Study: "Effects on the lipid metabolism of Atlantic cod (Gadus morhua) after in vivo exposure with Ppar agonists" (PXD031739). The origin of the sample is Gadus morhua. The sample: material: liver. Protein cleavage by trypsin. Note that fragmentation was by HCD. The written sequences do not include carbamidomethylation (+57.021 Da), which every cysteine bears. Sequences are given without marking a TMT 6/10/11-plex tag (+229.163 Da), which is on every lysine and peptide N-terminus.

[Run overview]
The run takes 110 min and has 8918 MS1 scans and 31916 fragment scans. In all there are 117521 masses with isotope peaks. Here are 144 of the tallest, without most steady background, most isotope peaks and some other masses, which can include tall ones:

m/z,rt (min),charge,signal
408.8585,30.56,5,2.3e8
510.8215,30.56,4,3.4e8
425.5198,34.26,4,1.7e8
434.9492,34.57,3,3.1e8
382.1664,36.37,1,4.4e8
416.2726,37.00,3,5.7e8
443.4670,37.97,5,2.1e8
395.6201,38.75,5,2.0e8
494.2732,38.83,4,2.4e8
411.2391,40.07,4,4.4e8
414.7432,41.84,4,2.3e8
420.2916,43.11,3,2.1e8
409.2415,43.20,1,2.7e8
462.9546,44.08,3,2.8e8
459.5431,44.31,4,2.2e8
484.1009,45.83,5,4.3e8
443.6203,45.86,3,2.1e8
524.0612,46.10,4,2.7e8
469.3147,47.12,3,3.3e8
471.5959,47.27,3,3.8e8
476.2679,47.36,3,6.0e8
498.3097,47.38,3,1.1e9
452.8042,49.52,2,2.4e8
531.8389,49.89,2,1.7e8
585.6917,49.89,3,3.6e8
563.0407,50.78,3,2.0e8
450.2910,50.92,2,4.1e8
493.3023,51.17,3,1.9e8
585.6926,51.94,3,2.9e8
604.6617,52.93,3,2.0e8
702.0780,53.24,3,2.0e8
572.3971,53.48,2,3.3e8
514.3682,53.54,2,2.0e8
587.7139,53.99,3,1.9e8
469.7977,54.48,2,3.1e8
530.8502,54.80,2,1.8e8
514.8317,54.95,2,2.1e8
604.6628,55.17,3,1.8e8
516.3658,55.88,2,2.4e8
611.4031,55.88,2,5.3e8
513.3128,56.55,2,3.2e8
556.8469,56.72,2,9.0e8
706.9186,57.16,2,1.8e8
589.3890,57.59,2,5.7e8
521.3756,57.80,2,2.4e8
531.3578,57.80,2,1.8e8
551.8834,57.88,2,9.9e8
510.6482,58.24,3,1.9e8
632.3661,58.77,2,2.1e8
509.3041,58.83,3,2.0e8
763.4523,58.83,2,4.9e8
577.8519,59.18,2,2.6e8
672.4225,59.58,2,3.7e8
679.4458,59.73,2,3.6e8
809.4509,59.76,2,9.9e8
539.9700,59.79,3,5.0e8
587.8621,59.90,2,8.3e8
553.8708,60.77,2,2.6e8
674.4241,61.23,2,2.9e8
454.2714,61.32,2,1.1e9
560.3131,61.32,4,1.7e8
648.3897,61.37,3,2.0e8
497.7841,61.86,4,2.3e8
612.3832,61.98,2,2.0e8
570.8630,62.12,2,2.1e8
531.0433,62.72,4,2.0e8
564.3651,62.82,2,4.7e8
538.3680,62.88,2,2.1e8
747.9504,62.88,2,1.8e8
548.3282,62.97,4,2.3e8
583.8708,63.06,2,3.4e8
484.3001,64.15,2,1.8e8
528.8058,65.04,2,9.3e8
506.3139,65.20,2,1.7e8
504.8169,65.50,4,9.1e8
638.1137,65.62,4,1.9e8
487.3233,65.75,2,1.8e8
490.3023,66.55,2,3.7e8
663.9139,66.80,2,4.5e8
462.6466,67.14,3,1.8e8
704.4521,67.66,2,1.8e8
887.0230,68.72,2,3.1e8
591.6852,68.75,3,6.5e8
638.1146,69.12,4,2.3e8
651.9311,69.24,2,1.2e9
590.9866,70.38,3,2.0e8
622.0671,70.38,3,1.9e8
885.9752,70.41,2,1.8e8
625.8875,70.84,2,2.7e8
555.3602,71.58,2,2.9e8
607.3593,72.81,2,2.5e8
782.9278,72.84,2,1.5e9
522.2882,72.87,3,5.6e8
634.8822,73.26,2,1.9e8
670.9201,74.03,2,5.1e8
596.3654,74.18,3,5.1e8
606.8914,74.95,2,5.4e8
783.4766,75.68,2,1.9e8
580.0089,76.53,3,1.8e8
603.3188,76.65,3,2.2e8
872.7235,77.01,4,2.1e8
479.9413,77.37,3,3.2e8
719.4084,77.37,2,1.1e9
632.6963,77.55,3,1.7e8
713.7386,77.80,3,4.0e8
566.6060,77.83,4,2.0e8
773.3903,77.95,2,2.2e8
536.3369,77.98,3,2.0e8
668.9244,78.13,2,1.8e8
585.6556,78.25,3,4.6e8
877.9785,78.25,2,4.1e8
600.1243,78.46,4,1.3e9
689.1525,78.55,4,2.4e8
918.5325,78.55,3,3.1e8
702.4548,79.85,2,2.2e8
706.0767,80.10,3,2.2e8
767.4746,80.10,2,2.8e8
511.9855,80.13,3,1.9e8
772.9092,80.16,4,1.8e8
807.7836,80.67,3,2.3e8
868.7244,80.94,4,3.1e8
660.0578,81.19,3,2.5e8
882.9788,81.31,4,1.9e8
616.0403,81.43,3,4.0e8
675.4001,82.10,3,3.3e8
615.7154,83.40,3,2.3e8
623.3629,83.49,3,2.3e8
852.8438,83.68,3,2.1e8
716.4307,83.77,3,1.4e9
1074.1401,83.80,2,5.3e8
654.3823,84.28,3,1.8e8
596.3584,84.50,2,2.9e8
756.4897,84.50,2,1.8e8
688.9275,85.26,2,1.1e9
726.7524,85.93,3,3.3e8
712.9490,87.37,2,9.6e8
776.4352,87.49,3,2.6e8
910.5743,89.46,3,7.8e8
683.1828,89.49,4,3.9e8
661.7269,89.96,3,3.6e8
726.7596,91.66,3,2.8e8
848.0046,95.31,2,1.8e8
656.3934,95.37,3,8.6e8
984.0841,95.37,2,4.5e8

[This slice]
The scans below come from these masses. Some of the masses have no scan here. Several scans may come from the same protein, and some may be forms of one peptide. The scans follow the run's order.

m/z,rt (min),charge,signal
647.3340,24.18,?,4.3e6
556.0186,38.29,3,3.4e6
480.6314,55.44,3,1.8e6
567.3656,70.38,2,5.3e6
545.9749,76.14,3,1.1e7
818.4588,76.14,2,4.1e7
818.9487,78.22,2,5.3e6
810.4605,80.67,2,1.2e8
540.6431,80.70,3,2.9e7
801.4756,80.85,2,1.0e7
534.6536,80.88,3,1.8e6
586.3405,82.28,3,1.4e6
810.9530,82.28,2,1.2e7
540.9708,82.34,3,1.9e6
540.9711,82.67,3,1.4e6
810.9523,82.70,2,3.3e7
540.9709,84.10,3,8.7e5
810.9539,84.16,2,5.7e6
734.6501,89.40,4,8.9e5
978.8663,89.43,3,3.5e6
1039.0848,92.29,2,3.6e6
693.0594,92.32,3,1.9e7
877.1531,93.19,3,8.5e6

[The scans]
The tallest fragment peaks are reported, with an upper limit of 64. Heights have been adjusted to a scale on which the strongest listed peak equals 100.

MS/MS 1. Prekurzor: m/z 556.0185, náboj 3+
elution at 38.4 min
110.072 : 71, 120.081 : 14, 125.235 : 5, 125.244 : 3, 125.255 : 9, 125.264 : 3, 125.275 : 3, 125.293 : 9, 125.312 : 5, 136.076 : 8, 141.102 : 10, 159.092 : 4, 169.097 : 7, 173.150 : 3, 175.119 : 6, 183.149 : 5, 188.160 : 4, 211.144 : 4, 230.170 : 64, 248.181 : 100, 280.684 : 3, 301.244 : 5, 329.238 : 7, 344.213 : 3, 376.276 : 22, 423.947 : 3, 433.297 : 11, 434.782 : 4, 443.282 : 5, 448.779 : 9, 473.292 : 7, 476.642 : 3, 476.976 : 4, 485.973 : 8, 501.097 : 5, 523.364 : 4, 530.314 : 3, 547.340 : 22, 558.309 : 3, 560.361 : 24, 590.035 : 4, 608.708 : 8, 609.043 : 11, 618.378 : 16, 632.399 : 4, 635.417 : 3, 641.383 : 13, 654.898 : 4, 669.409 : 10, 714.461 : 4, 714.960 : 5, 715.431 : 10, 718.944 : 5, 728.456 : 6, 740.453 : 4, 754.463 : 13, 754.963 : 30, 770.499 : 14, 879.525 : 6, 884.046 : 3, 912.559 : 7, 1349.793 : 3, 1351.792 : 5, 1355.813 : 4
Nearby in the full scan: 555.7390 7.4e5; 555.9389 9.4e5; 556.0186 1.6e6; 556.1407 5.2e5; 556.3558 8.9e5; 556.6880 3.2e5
Candidate sequences:
- VSGPAVRPLPSK - 0.99
Protein: protein disulfide-isomerase (tmx3, A0A8C5C966)
Fragment annotation: 230.17 is intact tag, 560.36 is y3+, 376.28 is y1+, 770.50 is y5+, 641.38 is b5+, 669.41 is y11++, 448.78 is b7++, 473.29 is b3+, 329.24 is b1+, 879.53 is b7-NH3+, 301.24 is a1+, 740.45 is b6+, 280.68 is y3++

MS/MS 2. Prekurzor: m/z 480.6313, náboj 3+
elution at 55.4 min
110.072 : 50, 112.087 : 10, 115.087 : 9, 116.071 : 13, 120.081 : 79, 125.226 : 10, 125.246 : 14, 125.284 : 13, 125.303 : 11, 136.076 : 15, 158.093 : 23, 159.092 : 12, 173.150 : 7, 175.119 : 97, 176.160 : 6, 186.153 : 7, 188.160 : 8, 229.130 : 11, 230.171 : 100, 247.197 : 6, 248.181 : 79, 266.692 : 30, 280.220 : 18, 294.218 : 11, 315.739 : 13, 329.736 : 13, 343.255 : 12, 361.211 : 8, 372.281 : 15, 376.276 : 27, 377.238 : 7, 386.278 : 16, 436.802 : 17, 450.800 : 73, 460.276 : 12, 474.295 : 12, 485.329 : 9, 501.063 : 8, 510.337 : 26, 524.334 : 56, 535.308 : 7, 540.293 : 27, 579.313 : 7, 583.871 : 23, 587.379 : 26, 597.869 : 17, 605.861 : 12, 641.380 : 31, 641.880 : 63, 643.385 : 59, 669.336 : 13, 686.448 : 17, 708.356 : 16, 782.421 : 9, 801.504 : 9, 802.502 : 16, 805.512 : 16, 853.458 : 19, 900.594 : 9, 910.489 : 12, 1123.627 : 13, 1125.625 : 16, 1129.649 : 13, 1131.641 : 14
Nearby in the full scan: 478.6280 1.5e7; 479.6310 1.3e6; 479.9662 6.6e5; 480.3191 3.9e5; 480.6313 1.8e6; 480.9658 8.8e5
Candidate sequences:
- KALEFFAR - 0.99
Protein: Si:ch73-132f6.5 (A0A8C5F5H9)
Fragment annotation: 230.17 is intact tag, 175.12 is y1+, 120.08 is immonium F, 450.80 is b4++, 524.33 is b5++, 540.29 is y4+, 158.09 is y1-NH3+, 853.46 is y7+, 597.87 is b6++, 386.28 is b3++, 669.34 is y5+, 329.74 is b2++, 294.22 is b1++, 229.13 is y2-NH3+, 112.09 is immonium R-NH3, 782.42 is y6+, 900.59 is b4+

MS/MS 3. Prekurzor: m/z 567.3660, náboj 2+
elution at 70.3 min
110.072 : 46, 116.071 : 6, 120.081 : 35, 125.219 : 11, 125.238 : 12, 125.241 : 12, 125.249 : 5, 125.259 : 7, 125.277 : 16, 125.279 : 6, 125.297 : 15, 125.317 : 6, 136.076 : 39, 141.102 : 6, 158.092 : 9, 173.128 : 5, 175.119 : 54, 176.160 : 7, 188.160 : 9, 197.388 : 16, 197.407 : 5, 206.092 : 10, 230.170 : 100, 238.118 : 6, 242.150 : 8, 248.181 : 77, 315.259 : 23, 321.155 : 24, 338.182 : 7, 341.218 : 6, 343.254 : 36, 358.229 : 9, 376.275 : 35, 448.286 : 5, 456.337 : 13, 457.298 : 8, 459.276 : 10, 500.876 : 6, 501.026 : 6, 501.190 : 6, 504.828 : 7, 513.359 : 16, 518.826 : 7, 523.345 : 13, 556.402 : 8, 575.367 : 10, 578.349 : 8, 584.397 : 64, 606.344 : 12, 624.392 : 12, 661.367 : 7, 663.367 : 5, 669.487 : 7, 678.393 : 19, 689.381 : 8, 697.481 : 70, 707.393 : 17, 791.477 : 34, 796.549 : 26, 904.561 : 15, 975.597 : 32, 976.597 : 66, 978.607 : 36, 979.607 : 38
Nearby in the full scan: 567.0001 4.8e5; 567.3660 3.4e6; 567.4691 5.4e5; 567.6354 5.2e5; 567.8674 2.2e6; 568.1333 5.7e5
Candidate sequences:
- LLGALVYR - 0.99
Protein: Carboxypeptidase (CTSA, A0A8C4ZDI8)
Fragment annotation: 230.17 is intact tag, 697.48 is b5+, 584.40 is b4+, 175.12 is y1+, 136.08 is immonium Y, 343.25 is b1+, 791.48 is y7+, 796.55 is b6+, 321.16 is y2-NH3+, 315.26 is a1+, 678.39 is y6+, 513.36 is b3+, 456.34 is b2+, 158.09 is y1-NH3+, 242.15 is LGA internal, 556.40 is a4+, 669.49 is a5+, 338.18 is y2+, 661.37 is y6-NH3+, 341.22 is GALV internal

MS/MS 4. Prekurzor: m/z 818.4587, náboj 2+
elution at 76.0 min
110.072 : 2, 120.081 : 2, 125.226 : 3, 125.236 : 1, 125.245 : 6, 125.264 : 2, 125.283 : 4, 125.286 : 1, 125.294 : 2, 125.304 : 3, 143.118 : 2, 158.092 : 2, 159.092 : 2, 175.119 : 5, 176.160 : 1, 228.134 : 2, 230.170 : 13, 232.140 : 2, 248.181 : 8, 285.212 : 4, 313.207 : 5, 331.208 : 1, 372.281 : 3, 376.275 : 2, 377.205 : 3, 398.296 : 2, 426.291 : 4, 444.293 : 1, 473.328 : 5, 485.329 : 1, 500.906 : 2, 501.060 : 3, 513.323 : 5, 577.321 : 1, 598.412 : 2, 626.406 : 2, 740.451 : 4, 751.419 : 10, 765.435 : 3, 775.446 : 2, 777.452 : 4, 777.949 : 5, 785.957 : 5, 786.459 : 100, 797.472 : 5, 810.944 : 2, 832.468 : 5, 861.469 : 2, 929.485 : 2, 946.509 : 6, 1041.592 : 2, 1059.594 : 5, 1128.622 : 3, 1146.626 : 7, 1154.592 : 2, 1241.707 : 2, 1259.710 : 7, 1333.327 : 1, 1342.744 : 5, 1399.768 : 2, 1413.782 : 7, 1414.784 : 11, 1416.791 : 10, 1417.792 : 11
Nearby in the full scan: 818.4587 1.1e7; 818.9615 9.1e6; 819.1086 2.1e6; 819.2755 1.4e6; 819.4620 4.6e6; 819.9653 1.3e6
Candidate sequences:
- M[+15.9949]LSLNGPFSIVGR - 0.99
Protein: Superoxide dismutase [Cu-Zn] (sod1, A0A8C4ZL50)
Fragment annotation: 786.46 is precursor-CH4SO++, 230.17 is intact tag, 1146.63 is y11+, 1259.71 is y12+, 946.51 is y9+, 513.32 is b3-CH4SO+, 1059.59 is y10+, 175.12 is y1+, 832.47 is y8+, 797.47 is b6-CH4SO+, 740.45 is b5-CH4SO+, 426.29 is b2-CH4SO+, 377.21 is b1+, 1128.62 is y11-H2O+, 232.14 is y2+, 775.45 is y7+, 626.41 is b4-CH4SO+, 1241.71 is y12-H2O+, 158.09 is y1-NH3+, 120.08 is immonium F, 861.47 is b6+, 929.49 is y9-NH3+, 1041.59 is y10-H2O+, 331.21 is y3+, 444.29 is y4+, 577.32 is b3+

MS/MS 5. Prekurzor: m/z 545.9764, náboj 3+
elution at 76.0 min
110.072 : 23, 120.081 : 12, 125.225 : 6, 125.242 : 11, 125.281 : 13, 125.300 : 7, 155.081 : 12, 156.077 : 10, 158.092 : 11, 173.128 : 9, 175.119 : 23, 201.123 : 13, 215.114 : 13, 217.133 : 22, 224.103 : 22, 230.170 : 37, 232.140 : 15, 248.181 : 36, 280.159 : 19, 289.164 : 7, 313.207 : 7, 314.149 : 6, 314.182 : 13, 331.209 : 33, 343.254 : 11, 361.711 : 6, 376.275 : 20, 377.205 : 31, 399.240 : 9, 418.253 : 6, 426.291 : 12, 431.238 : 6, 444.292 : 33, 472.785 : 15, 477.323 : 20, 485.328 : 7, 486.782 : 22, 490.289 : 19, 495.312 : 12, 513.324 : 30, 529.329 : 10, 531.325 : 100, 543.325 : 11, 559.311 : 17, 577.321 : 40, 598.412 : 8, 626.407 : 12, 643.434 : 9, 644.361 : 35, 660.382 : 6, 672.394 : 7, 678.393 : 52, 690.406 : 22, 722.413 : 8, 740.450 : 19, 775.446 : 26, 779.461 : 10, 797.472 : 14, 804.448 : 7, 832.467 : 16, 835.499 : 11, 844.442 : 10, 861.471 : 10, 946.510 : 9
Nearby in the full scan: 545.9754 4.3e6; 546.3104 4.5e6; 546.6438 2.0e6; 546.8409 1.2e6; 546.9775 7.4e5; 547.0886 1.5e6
Same neutral mass as scan 4, in a different charge state and at about the same time. The peaks in common include that scan's b6+, y1+, y2+, y3+, y4+, y7+, y8+ and y9+.
Candidate sequences:
- M[+15.9949]LSLNGPFSIVGR - 0.99
Protein: Superoxide dismutase [Cu-Zn] (sod1, A0A8C4ZL50)
Fragment annotation: 531.33 is y5+, 678.39 is y6+, 577.32 is b3+, 230.17 is intact tag, 331.21 is y3+, 444.29 is y4+, 377.21 is b1+, 513.32 is b3-CH4SO+, 775.45 is y7+, 175.12 is y1+, 690.41 is b4+, 740.45 is b5-CH4SO+, 490.29 is b2+, 559.31 is b3-H2O+, 832.47 is y8+, 232.14 is y2+, 797.47 is b6-CH4SO+, 201.12 is LS internal, 215.11 is y2-NH3+, 314.18 is y3-NH3+, 120.08 is immonium F, 426.29 is b2-CH4SO+, 626.41 is b4-CH4SO+, 155.08 is GP internal, 158.09 is y1-NH3+, 861.47 is b6+, 844.44 is b6-NH3+, 173.13 is LS-CO internal, 946.51 is y9+, 804.45 is b5+, 672.39 is b4-H2O+, 660.38 is y6-H2O+

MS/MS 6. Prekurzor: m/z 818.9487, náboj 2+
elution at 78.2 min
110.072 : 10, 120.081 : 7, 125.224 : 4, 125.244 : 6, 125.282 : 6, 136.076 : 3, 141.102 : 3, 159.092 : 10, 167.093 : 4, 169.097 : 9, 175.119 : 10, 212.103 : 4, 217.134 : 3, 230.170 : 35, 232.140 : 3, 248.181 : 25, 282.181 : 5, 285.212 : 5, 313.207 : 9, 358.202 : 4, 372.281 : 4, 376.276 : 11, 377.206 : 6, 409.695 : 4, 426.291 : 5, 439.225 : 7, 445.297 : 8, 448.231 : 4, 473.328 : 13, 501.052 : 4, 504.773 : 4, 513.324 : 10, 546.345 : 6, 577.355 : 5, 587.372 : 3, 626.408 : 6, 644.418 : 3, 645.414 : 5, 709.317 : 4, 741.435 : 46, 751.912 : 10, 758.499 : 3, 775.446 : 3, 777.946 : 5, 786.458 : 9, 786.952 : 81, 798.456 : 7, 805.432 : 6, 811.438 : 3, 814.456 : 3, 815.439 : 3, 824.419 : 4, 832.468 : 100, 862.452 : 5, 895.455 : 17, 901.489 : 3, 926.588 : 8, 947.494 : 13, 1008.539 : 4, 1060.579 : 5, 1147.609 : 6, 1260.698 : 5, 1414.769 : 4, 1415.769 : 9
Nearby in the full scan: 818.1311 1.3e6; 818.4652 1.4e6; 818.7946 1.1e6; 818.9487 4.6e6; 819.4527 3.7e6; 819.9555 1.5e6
Against scan 5, this peptide measures about 0.98 Da heavier. Shared peaks include scan 5's b1+, y1+, y2+, y7+ and y8+. Moved by the same mass: scan 5's b5+ to 805.43, b6+ to 862.45, y9+ to 947.49.
Candidate sequences:
- M[+15.9949]LSLN[+0.9840]GPFSIVGR - 0.99
Protein: Superoxide dismutase [Cu-Zn] (sod1, A0A8C4ZL50)
Fragment annotation: 832.47 is y8+, 786.95 is precursor-CH4SO++, 741.44 is b5-CH4SO+, 230.17 is intact tag, 947.49 is y9+, 175.12 is y1+, 513.32 is b3-CH4SO+, 798.46 is b6-CH4SO+, 120.08 is immonium F, 626.41 is b4-CH4SO+, 805.43 is b5+, 1147.61 is y11+, 377.21 is b1+, 426.29 is b2-CH4SO+, 1260.70 is y12+, 862.45 is b6+, 1060.58 is y10+, 815.44 is y8-NH3+, 814.46 is y8-H2O+, 232.14 is y2+, 775.45 is y7+

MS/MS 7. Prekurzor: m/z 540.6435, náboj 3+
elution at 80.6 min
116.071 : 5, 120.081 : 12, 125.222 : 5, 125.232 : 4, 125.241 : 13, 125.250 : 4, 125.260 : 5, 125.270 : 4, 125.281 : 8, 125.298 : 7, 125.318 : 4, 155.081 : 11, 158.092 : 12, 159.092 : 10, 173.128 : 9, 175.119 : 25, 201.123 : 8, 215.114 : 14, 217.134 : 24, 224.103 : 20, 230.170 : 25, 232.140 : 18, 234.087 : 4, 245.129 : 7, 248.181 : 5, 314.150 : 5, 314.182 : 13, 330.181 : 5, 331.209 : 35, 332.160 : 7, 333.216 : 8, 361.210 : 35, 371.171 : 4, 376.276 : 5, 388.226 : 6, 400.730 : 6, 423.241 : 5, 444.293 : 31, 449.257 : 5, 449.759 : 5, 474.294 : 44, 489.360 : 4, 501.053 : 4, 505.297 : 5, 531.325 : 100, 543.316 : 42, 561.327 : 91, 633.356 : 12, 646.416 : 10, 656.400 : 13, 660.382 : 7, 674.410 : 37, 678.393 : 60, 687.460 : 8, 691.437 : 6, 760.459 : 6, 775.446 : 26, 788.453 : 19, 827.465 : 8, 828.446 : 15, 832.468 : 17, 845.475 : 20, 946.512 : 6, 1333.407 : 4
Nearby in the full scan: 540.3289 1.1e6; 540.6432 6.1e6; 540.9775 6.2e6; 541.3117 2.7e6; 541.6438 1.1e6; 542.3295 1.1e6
Relative to scan 4, the neutral mass is about 15.99 Da lighter. Recurring here: that scan's y1+, y2+, y3+, y4+, y7+, y8+ and y9+. Shifted by that mass: that scan's b1+ to 361.21, b3+ to 561.33, b6+ to 845.48.
Candidate sequences:
- MLSLNGPFSIVGR - 0.99
Protein: Superoxide dismutase [Cu-Zn] (sod1, A0A8C4ZL50)
Fragment annotation: 531.33 is y5+, 561.33 is b3+, 678.39 is y6+, 474.29 is b2+, 543.32 is b3-H2O+, 674.41 is b4+, 331.21 is y3+, 361.21 is b1+, 444.29 is y4+, 775.45 is y7+, 230.17 is intact tag, 175.12 is y1+, 217.13 is PF-CO internal, 845.48 is b6+, 788.45 is b5+, 232.14 is y2+, 832.47 is y8+, 828.45 is b6-NH3+, 215.11 is y2-NH3+, 314.18 is y3-NH3+, 656.40 is b4-H2O+, 120.08 is immonium F, 158.09 is y1-NH3+, 155.08 is GP internal, 646.42 is a4+, 173.13 is LS-CO internal, 201.12 is LS internal, 333.22 is a1+, 827.47 is b6-H2O+, 332.16 is PFS internal, 660.38 is y6-H2O+, 245.13 is PF internal, 946.51 is y9+, 760.46 is a5+, 388.23 is y7++, 314.15 is PFS-H2O internal

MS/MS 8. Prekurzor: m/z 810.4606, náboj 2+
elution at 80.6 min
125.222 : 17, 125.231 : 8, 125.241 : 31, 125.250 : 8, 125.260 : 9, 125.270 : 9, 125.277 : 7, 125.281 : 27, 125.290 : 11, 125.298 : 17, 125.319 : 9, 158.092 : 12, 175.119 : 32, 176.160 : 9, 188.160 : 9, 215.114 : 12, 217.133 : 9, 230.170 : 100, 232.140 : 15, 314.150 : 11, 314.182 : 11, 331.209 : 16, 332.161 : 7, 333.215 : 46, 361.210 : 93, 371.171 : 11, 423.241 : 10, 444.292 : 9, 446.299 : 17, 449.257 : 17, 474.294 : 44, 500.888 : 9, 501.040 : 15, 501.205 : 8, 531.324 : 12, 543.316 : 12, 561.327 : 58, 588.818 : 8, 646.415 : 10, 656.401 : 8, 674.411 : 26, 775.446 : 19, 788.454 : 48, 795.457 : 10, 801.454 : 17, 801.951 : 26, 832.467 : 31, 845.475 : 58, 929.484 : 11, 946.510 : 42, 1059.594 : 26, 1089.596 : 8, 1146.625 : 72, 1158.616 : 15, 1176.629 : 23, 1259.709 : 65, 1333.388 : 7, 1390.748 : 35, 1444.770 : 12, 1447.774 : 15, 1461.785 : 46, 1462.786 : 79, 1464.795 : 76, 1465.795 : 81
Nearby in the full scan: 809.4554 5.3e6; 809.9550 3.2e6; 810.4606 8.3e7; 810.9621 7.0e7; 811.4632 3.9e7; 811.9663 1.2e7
The same neutral mass as scan 7, at another charge and at about the same time. Recurring here: that scan's y1+, y2+, y3+, y4+, y5+, y7+, y8+ and y9+.
Candidate sequences:
- MLSLNGPFSIVGR - 0.99
Protein: Superoxide dismutase [Cu-Zn] (sod1, A0A8C4ZL50)
Fragment annotation: 230.17 is intact tag, 361.21 is b1+, 1146.63 is y11+, 1259.71 is y12+, 845.48 is b6+, 561.33 is b3+, 788.45 is b5+, 333.22 is a1+, 474.29 is b2+, 946.51 is y9+, 175.12 is y1+, 832.47 is y8+, 801.95 is precursor-NH3++, 674.41 is b4+, 1059.59 is y10+, 1176.63 is b9+, 775.45 is y7+, 801.45 is precursor-H2O++, 446.30 is a2+, 331.21 is y3+, 232.14 is y2+, 1158.62 is b9-H2O+, 531.32 is y5+, 543.32 is b3-H2O+, 215.11 is y2-NH3+, 158.09 is y1-NH3+, 314.15 is PFS-H2O internal, 929.48 is y9-NH3+, 314.18 is y3-NH3+, 646.42 is a4+, 444.29 is y4+, 1089.60 is b8+, 656.40 is b4-H2O+, 332.16 is PFS internal

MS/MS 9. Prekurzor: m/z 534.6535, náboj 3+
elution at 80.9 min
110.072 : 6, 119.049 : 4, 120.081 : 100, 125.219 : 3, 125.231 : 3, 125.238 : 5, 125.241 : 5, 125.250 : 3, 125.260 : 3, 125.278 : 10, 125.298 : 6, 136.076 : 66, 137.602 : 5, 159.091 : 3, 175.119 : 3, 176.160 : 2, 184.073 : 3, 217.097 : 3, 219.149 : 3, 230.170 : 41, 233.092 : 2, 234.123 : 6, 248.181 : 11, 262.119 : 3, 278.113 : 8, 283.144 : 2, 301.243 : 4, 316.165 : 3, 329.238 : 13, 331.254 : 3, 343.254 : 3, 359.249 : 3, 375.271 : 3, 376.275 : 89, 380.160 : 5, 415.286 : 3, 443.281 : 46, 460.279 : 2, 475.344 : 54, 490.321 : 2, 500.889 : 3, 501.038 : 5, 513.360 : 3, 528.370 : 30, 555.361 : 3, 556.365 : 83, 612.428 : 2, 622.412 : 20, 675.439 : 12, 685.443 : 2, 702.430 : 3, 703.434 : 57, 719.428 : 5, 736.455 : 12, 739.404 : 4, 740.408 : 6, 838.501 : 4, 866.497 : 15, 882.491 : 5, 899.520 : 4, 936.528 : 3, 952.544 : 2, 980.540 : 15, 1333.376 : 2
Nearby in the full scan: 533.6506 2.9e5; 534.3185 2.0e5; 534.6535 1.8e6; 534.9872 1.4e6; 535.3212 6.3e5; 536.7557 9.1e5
Candidate sequences:
- VNLFYNFVK - 0.99
Protein: Eukaryotic translation initiation factor 5 (EIF5, A0A8C5FVV5)
Fragment annotation: 120.08 is immonium F, 376.28 is y1+, 556.37 is b3+, 136.08 is immonium Y, 703.43 is b4+, 475.34 is y2+, 443.28 is b2+, 230.17 is intact tag, 528.37 is a3+, 622.41 is y3+, 866.50 is b5+, 980.54 is b6+, 329.24 is b1+, 675.44 is a4+, 736.46 is y4+, 278.11 is YN internal, 234.12 is NF-CO internal, 719.43 is y4-NH3+, 882.49 is y5-NH3+, 838.50 is a5+, 301.24 is a1+, 899.52 is y5+, 359.25 is y1-NH3+, 415.29 is a2+, 262.12 is NF internal, 952.54 is a6+

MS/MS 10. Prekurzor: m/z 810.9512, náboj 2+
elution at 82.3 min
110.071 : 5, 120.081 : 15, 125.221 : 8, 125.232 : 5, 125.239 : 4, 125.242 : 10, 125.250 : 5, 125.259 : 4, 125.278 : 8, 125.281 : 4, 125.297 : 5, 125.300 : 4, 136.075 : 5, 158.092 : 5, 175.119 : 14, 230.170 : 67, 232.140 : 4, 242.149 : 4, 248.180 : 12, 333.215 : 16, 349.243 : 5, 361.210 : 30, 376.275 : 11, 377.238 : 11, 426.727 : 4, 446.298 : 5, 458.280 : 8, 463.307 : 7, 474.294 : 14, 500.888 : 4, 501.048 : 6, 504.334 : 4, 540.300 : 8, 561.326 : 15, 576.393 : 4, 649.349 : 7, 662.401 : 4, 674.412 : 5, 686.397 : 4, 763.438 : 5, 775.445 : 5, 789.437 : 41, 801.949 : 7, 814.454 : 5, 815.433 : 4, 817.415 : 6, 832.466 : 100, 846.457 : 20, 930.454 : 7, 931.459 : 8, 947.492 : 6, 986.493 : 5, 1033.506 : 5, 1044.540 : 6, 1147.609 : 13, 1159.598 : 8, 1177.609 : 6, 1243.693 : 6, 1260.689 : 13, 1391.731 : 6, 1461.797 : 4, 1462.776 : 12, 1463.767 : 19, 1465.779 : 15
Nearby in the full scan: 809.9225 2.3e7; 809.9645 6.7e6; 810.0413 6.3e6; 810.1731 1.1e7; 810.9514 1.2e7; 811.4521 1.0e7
Against scan 7, the neutral mass is about 0.98 Da heavier. Shared peaks include scan 7's b1+, b2+, b3+, b4+, y1+, y2+, y7+ and y8+. Shifted by that mass: scan 7's b5+ to 789.44, b6+ to 846.46, y9+ to 947.49.
Candidate sequences:
- MLSLN[+0.9840]GPFSIVGR - 0.99
Protein: Superoxide dismutase [Cu-Zn] (sod1, A0A8C4ZL50)
Fragment annotation: 832.47 is y8+, 230.17 is intact tag, 789.44 is b5+, 361.21 is b1+, 846.46 is b6+, 333.22 is a1+, 120.08 is immonium F, 561.33 is b3+, 175.12 is y1+, 474.29 is b2+, 1260.69 is y12+, 1147.61 is y11+, 1159.60 is b9-H2O+, 801.95 is precursor-H2O++, 947.49 is y9+, 1177.61 is b9+, 446.30 is a2+, 674.41 is b4+, 158.09 is y1-NH3+, 775.45 is y7+, 814.45 is y8-H2O+, 232.14 is y2+, 815.43 is y8-NH3+

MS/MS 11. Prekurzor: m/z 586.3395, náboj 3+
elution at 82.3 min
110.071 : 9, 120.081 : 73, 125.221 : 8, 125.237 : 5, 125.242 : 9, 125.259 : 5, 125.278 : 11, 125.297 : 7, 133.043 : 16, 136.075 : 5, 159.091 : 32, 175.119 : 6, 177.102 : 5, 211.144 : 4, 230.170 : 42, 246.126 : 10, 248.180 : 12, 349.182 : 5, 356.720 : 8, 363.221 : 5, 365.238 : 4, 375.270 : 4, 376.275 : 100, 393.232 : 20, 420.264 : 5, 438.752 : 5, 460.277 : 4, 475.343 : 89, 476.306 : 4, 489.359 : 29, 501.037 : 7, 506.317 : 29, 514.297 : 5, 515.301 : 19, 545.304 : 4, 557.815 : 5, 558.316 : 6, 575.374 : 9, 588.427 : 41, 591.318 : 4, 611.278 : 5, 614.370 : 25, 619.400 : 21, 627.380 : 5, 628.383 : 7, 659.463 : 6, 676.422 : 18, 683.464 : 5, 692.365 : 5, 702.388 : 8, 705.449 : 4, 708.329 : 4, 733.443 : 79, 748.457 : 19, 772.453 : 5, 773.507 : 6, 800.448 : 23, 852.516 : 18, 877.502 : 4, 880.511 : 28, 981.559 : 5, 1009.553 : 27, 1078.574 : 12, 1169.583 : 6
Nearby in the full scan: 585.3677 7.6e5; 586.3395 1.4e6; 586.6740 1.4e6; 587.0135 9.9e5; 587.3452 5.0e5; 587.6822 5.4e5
Candidate sequences:
- YLLGGFECLVK - 0.99
Protein: Eukaryotic translation initiation factor 5 (EIF5, A0A8C5FVV5)
Fragment annotation: 376.28 is y1+, 475.34 is y2+, 733.44 is b5+, 120.08 is immonium F, 230.17 is intact tag, 588.43 is y3+, 506.32 is b2+, 880.51 is b6+, 1009.55 is b7+, 619.40 is b3+, 393.23 is b1+, 748.46 is y4+, 852.52 is a6+, 676.42 is b4+, 133.04 is immonium C(cam), 1169.58 is b8+, 981.56 is a7+, 136.08 is immonium Y, 705.45 is a5+, 877.50 is y5+, 365.24 is a1+

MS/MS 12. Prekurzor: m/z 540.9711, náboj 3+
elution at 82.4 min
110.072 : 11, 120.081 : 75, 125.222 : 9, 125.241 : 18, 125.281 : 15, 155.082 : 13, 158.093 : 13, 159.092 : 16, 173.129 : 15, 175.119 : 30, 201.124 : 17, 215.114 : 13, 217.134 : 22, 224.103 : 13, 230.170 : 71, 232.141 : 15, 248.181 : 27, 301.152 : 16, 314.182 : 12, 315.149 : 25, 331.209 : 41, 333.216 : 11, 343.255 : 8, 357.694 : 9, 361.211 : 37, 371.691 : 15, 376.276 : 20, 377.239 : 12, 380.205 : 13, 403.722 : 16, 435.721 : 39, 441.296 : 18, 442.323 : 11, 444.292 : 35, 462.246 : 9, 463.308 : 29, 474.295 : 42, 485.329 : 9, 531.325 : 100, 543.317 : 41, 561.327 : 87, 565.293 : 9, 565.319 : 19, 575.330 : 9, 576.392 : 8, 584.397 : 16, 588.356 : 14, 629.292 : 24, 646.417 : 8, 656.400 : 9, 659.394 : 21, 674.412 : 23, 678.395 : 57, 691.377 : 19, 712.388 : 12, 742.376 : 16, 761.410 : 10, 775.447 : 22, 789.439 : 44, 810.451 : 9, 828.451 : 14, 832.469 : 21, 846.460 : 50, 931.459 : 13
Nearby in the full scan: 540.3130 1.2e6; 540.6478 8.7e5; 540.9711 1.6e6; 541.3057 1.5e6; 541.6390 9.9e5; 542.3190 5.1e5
Same neutral mass as scan 10, in a different charge state and at about the same time. The peaks in common include scan 10's b3+, b4+, b5+, b6+, y1+, y2+, y7+ and y8+.
Candidate sequences:
- MLSLN[+0.9840]GPFSIVGR - 0.99
Protein: Superoxide dismutase [Cu-Zn] (sod1, A0A8C4ZL50)
Fragment annotation: 531.33 is y5+, 561.33 is b3+, 120.08 is immonium F, 230.17 is intact tag, 678.40 is y6+, 846.46 is b6+, 789.44 is b5+, 474.30 is b2+, 331.21 is y3+, 543.32 is b3-H2O+, 361.21 is b1+, 444.29 is y4+, 175.12 is y1+, 674.41 is b4+, 775.45 is y7+, 832.47 is y8+, 201.12 is LS internal, 173.13 is LS-CO internal, 232.14 is y2+, 828.45 is b6-H2O+, 215.11 is y2-NH3+, 155.08 is GP internal, 158.09 is y1-NH3+, 314.18 is y3-NH3+, 333.22 is a1+, 656.40 is b4-H2O+, 646.42 is a4+

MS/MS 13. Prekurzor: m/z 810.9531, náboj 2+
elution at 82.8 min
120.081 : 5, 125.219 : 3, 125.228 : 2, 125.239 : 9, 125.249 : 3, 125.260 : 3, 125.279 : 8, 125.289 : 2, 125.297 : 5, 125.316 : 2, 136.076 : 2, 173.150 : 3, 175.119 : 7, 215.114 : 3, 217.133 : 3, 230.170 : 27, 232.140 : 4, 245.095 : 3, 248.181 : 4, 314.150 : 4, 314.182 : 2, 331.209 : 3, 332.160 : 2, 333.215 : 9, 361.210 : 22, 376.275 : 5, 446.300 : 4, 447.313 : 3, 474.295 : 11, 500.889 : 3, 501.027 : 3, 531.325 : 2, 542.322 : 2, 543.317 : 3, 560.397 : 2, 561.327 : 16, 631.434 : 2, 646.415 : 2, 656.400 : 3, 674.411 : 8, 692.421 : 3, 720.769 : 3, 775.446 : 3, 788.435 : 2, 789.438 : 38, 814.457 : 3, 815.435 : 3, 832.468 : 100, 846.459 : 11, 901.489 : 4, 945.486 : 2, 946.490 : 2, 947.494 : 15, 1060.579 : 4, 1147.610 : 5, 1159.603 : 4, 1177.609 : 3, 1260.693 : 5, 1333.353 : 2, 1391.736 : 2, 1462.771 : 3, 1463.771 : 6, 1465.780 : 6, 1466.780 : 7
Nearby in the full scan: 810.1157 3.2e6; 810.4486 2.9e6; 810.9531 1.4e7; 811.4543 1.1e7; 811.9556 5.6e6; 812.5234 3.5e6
Same neutral mass as scan 12, in a different charge state and at about the same time. The peaks in common include scan 12's b5+, b6+, y1+, y2+, y3+, y5+, y7+ and y8+.
Candidate sequences:
- MLSLN[+0.9840]GPFSIVGR - 0.99
Protein: Superoxide dismutase [Cu-Zn] (sod1, A0A8C4ZL50)
Fragment annotation: 832.47 is y8+, 789.44 is b5+, 230.17 is intact tag, 361.21 is b1+, 561.33 is b3+, 947.49 is y9+, 474.30 is b2+, 846.46 is b6+, 333.22 is a1+, 674.41 is b4+, 175.12 is y1+, 1147.61 is y11+, 120.08 is immonium F, 1260.69 is y12+, 1159.60 is b9-H2O+, 232.14 is y2+, 314.15 is PFS-H2O internal, 446.30 is a2+, 1060.58 is y10+, 814.46 is y8-H2O+, 815.44 is y8-NH3+, 656.40 is b4-H2O+, 543.32 is b3-H2O+, 331.21 is y3+, 1177.61 is b9+, 215.11 is y2-NH3+, 775.45 is y7+, 531.33 is y5+, 646.42 is a4+, 332.16 is PFS internal, 314.18 is y3-NH3+

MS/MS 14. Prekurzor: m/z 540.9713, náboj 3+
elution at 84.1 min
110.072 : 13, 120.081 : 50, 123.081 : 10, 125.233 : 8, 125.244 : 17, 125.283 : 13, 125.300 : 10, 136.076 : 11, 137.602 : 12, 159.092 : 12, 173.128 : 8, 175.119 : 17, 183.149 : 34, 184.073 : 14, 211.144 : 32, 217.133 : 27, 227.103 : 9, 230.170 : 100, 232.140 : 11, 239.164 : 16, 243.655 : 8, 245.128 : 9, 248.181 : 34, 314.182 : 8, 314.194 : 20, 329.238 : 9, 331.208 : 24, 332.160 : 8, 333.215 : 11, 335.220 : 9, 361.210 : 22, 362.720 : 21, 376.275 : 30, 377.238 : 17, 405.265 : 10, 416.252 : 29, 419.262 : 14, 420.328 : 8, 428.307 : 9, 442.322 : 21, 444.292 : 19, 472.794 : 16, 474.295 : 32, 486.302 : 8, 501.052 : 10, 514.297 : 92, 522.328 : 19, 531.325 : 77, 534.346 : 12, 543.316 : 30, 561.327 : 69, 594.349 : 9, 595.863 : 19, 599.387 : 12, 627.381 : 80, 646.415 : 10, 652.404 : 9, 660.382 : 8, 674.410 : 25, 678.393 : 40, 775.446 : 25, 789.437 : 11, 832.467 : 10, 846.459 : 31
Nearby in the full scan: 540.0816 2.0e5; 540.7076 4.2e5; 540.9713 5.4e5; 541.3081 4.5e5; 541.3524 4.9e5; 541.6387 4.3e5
Same neutral mass as scan 13, at another charge. The peaks in common include scan 13's b5+, b6+, y1+, y2+, y3+, y5+, y7+ and y8+.
Candidate sequences:
- MLSLN[+0.9840]GPFSIVGR - 0.99
Protein: Superoxide dismutase [Cu-Zn] (sod1, A0A8C4ZL50)
Fragment annotation: 230.17 is intact tag, 514.30 is y5-NH3+, 531.33 is y5+, 561.33 is b3+, 120.08 is immonium F, 678.39 is y6+, 474.30 is b2+, 846.46 is b6+, 543.32 is b3-H2O+, 217.13 is PF-CO internal, 674.41 is b4+, 775.45 is y7+, 331.21 is y3+, 361.21 is b1+, 444.29 is y4+, 175.12 is y1+, 789.44 is b5+, 232.14 is y2+, 333.22 is a1+, 832.47 is y8+, 646.42 is a4+, 245.13 is PF internal, 314.18 is y3-NH3+, 332.16 is PFS internal, 660.38 is y6-H2O+

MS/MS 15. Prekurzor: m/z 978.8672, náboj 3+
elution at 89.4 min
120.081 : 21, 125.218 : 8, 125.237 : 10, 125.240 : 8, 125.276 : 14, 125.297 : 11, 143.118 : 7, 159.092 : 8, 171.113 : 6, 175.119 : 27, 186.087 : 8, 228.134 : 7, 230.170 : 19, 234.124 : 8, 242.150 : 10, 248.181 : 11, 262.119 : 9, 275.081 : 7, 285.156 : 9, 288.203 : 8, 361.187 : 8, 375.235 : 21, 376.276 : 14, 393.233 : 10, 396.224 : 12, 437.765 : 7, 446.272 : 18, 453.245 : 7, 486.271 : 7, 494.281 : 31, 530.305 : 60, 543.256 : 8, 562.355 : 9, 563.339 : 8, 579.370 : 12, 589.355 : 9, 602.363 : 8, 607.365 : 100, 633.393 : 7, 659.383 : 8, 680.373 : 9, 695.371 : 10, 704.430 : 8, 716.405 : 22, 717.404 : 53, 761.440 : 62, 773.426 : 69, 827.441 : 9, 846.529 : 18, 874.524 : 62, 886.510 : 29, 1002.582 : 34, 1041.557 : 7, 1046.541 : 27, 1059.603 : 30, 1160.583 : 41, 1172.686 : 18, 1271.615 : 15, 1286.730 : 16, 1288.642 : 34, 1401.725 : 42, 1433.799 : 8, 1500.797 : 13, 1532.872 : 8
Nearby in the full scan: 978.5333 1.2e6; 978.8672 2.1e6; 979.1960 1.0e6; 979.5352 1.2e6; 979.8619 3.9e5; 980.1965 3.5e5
Candidate sequences:
- YTLPGIQGLNFVLQNCLGGGGVASLR isolated at M+1 - 0.99
Protein: Si:ch73-132f6.5 (A0A8C5F5H9)
Fragment annotation: 607.37 is b3+, 773.43 is y9+, 874.52 is b6+, 761.44 is b5+, 717.40 is y8+ isotope, 1401.73 is y14+, 1160.58 is y12+, 1288.64 is y13+, 1002.58 is b7+, 494.28 is b2+, 1059.60 is b8+, 886.51 is y10+, 1046.54 is y11+, 175.12 is y1+, 716.41 is y8+, 120.08 is immonium F, 375.24 is y3+, 230.17 is intact tag, 1172.69 is b9+, 846.53 is a6+, 446.27 is y4+, 1286.73 is b10+, 1271.62 is y13-NH3+, 1500.80 is y15+, 396.22 is PGIQ internal, 579.37 is a3+, 393.23 is b1+, 242.15 is IQ internal, 589.36 is b3-H2O+, 262.12 is NF internal, 285.16 is GLN internal, 1532.87 is b12+, 602.36 is y6+, 288.20 is y2+, 659.38 is y7+, 186.09 is QG internal, 361.19 is NFV internal, 1433.80 is b11+, 234.12 is NF-CO internal, 228.13 is LN internal, 453.25 is PGIQG internal, 275.08 is NC internal, 143.12 is GI-CO internal, 171.11 is GI internal

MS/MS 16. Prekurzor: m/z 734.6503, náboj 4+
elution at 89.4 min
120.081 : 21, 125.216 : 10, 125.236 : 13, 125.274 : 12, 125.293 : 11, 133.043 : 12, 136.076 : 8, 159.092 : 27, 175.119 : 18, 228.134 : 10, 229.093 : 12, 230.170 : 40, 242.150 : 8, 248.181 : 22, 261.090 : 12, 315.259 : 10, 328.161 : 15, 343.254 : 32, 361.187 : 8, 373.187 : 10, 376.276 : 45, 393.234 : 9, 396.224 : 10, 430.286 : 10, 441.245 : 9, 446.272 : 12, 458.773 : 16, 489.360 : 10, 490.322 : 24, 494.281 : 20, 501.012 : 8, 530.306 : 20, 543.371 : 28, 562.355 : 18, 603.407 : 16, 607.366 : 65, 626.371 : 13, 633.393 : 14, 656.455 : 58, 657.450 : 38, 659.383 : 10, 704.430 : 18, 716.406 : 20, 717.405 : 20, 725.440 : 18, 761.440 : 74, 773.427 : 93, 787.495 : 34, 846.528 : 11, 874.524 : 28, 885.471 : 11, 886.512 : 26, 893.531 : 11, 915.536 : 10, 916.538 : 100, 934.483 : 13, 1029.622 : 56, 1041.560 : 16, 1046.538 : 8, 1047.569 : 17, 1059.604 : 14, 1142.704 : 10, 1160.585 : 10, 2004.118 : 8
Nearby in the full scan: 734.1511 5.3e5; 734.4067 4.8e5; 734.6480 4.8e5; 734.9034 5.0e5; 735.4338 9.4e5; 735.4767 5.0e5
Candidate sequences:
- YTLPGIQGLNFVLQNCLGGGGVASLR isolated at M+2 - 0.55
- YTLPGIQGLNFVLQ[+0.9840]NCLGGGGVASLR isolated at M+1 - 0.30
- YTLPGIQGLN[+0.9840]FVLQNCLGGGGVASLR isolated at M+1 - 0.10
Protein: Si:ch73-132f6.5 (A0A8C5F5H9)
Fragment annotation (first sequence): 773.43 is y9+, 761.44 is b5+, 607.37 is b3+, 230.17 is intact tag, 874.52 is b6+, 886.51 is y10+, 120.08 is immonium F, 717.41 is y8+ isotope, 716.41 is y8+, 494.28 is b2+, 175.12 is y1+, 1059.60 is b8+, 133.04 is immonium C(cam), 446.27 is y4+, 229.09 is GGGG internal, 846.53 is a6+, 1160.59 is y12+, 396.22 is PGIQ internal, 659.38 is y7+, 228.13 is LGG internal, 393.23 is b1+, 361.19 is NFV internal, 1046.54 is y11+, 136.08 is immonium Y

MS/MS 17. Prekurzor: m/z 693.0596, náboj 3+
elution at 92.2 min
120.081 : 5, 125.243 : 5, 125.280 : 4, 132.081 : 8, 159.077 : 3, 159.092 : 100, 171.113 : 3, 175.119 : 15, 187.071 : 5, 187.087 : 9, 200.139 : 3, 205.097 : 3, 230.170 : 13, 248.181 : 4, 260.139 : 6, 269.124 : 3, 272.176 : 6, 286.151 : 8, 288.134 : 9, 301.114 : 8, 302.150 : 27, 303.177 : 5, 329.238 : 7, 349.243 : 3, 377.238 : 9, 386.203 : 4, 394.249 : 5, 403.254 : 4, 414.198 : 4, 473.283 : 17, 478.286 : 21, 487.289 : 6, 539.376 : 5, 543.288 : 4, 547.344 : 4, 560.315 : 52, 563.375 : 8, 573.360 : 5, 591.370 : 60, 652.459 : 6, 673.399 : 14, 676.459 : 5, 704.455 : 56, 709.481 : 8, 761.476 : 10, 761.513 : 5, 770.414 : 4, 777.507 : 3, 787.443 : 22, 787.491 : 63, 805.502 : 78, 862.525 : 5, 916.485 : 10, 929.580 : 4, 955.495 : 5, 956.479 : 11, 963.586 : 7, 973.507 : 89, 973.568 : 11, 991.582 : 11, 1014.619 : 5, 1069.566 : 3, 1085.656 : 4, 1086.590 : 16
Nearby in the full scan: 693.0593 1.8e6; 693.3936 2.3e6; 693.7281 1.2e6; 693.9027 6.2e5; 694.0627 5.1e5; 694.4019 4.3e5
Candidate sequences:
- FTLITWIGENISGLQR - 0.99
Protein: Coactosin-like protein (cotl1, A0A8C4YZX5)
Fragment annotation: 159.09 is immonium W, 973.51 is y9+, 805.50 is b5+, 787.49 is b5-H2O+, 591.37 is b3+, 704.46 is b4+, 560.32 is y5+, 787.44 is y7+, 478.29 is b2+, 473.28 is y4+, 1086.59 is y10+, 175.12 is y1+, 673.40 is y6+, 230.17 is intact tag, 956.48 is y9-NH3+, 991.58 is b6+, 973.57 is b6-H2O+, 916.49 is y8+, 377.24 is b1+, 288.13 is TW internal, 301.11 is GEN internal, 563.38 is a3+, 286.15 is y2-NH3+, 963.59 is a6+, 260.14 is TW-CO internal, 676.46 is a4+, 187.07 is GE internal, 955.50 is y9-H2O+, 120.08 is immonium F, 303.18 is y2+, 573.36 is b3-H2O+, 543.29 is y5-NH3+, 414.20 is IGEN internal, 770.41 is y7-NH3+, 386.20 is SGLQ internal, 171.11 is IG internal, 777.51 is a5+, 349.24 is a1+, 1069.57 is y10-NH3+, 159.08 is GE-CO internal

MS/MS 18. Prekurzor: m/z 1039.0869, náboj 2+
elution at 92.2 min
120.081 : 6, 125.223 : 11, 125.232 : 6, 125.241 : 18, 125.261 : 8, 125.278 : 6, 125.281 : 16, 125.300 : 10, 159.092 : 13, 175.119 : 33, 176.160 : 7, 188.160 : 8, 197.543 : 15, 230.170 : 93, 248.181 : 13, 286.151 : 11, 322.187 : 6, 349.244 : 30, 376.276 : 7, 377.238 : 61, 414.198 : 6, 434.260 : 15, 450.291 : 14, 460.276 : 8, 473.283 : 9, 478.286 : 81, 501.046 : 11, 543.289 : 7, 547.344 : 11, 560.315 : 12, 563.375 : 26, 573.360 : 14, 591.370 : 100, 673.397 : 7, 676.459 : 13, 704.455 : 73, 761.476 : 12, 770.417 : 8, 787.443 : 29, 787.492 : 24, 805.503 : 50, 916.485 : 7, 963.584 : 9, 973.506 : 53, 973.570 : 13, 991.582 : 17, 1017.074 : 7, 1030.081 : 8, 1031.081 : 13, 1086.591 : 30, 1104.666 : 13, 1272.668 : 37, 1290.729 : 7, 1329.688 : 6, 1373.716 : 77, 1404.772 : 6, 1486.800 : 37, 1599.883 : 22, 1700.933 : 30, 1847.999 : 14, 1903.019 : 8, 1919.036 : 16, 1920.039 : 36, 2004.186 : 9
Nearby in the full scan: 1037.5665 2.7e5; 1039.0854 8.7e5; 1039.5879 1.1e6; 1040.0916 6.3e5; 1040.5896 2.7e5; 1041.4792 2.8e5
Same neutral mass as scan 17, at another charge and at about the same time. The peaks in common include that scan's y1+, y4+, y5+, y6+, y7+, y8+, y9+ and y10+.
Candidate sequences:
- FTLITWIGENISGLQR - 0.99
Protein: Coactosin-like protein (cotl1, A0A8C4YZX5)
Fragment annotation: 591.37 is b3+, 230.17 is intact tag, 478.29 is b2+, 1373.72 is y12+, 704.46 is b4+, 377.24 is b1+, 973.51 is y9+, 805.50 is b5+, 1272.67 is y11+, 1486.80 is y13+, 175.12 is y1+, 1086.59 is y10+, 349.24 is a1+, 1700.93 is y15+, 787.44 is y7+, 563.38 is a3+, 787.49 is b5-H2O+, 1599.88 is y14+, 991.58 is b6+, 573.36 is b3-H2O+, 450.29 is a2+, 973.57 is b6-H2O+, 676.46 is a4+, 1104.67 is b7+, 159.09 is immonium W, 560.32 is y5+, 286.15 is y2-NH3+, 473.28 is y4+, 963.58 is a6+, 460.28 is b2-H2O+, 770.42 is y7-NH3+, 1030.08 is precursor-H2O++, 673.40 is y6+, 543.29 is y5-NH3+, 1290.73 is b9+, 916.49 is y8+, 120.08 is immonium F, 414.20 is IGEN internal, 1404.77 is b10+

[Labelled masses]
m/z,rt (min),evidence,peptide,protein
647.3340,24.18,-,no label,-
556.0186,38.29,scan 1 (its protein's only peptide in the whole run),VSGPAVRPLPSK,tmx3 (rests on one peptide)
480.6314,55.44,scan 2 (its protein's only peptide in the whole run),KALEFFAR,Si:ch73-132f6.5 (A0A8C5F5H9) (rests on one peptide)
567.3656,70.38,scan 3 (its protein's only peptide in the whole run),LLGALVYR,CTSA (rests on one peptide)
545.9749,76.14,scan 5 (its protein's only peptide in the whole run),M[+15.9949]LSLNGPFSIVGR,sod1 (rests on one peptide)
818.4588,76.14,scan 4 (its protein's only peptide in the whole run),M[+15.9949]LSLNGPFSIVGR,sod1 (rests on one peptide)
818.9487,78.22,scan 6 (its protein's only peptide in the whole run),M[+15.9949]LSLN[+0.9840]GPFSIVGR,sod1 (rests on one peptide)
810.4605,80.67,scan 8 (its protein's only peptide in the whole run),MLSLNGPFSIVGR,sod1 (rests on one peptide)
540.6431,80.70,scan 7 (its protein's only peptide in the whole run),MLSLNGPFSIVGR,sod1 (rests on one peptide)
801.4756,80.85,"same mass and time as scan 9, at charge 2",VNLFYNFVK,EIF5
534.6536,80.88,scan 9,VNLFYNFVK,EIF5
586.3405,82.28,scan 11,YLLGGFECLVK,EIF5
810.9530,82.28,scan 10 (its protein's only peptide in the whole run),MLSLN[+0.9840]GPFSIVGR,sod1 (rests on one peptide)
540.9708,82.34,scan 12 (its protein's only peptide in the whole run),MLSLN[+0.9840]GPFSIVGR,sod1 (rests on one peptide)
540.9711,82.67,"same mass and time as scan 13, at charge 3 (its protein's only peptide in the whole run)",MLSLN[+0.9840]GPFSIVGR,sod1 (rests on one peptide)
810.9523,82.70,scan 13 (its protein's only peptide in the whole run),MLSLN[+0.9840]GPFSIVGR,sod1 (rests on one peptide)
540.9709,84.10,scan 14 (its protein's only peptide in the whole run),MLSLN[+0.9840]GPFSIVGR,sod1 (rests on one peptide)
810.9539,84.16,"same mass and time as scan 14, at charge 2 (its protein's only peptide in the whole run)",MLSLN[+0.9840]GPFSIVGR,sod1 (rests on one peptide)
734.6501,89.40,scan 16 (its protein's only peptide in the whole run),YTLPGIQGLNFVLQNCLGGGGVASLR isolated at M+2 (uncertain),Si:ch73-132f6.5 (A0A8C5F5H9) (rests on one peptide)
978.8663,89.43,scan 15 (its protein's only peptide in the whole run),YTLPGIQGLNFVLQNCLGGGGVASLR isolated at M+1,Si:ch73-132f6.5 (A0A8C5F5H9) (rests on one peptide)
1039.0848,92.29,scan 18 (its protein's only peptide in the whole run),FTLITWIGENISGLQR,cotl1 (rests on one peptide)
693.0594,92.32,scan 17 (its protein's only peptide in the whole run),FTLITWIGENISGLQR,cotl1 (rests on one peptide)
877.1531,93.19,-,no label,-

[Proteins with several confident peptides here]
- Scans 2, 15 and 16: 2 peptides of Si:ch73-132f6.5 (A0A8C5F5H9). These scans cover residues 440-447 and 565-590 of its 618 residues.
- Scans 9 and 11: 2 peptides of Eukaryotic translation initiation factor 5 (EIF5, A0A8C5FVV5). These scans cover residues 237-245 and 310-320 of its 434 residues.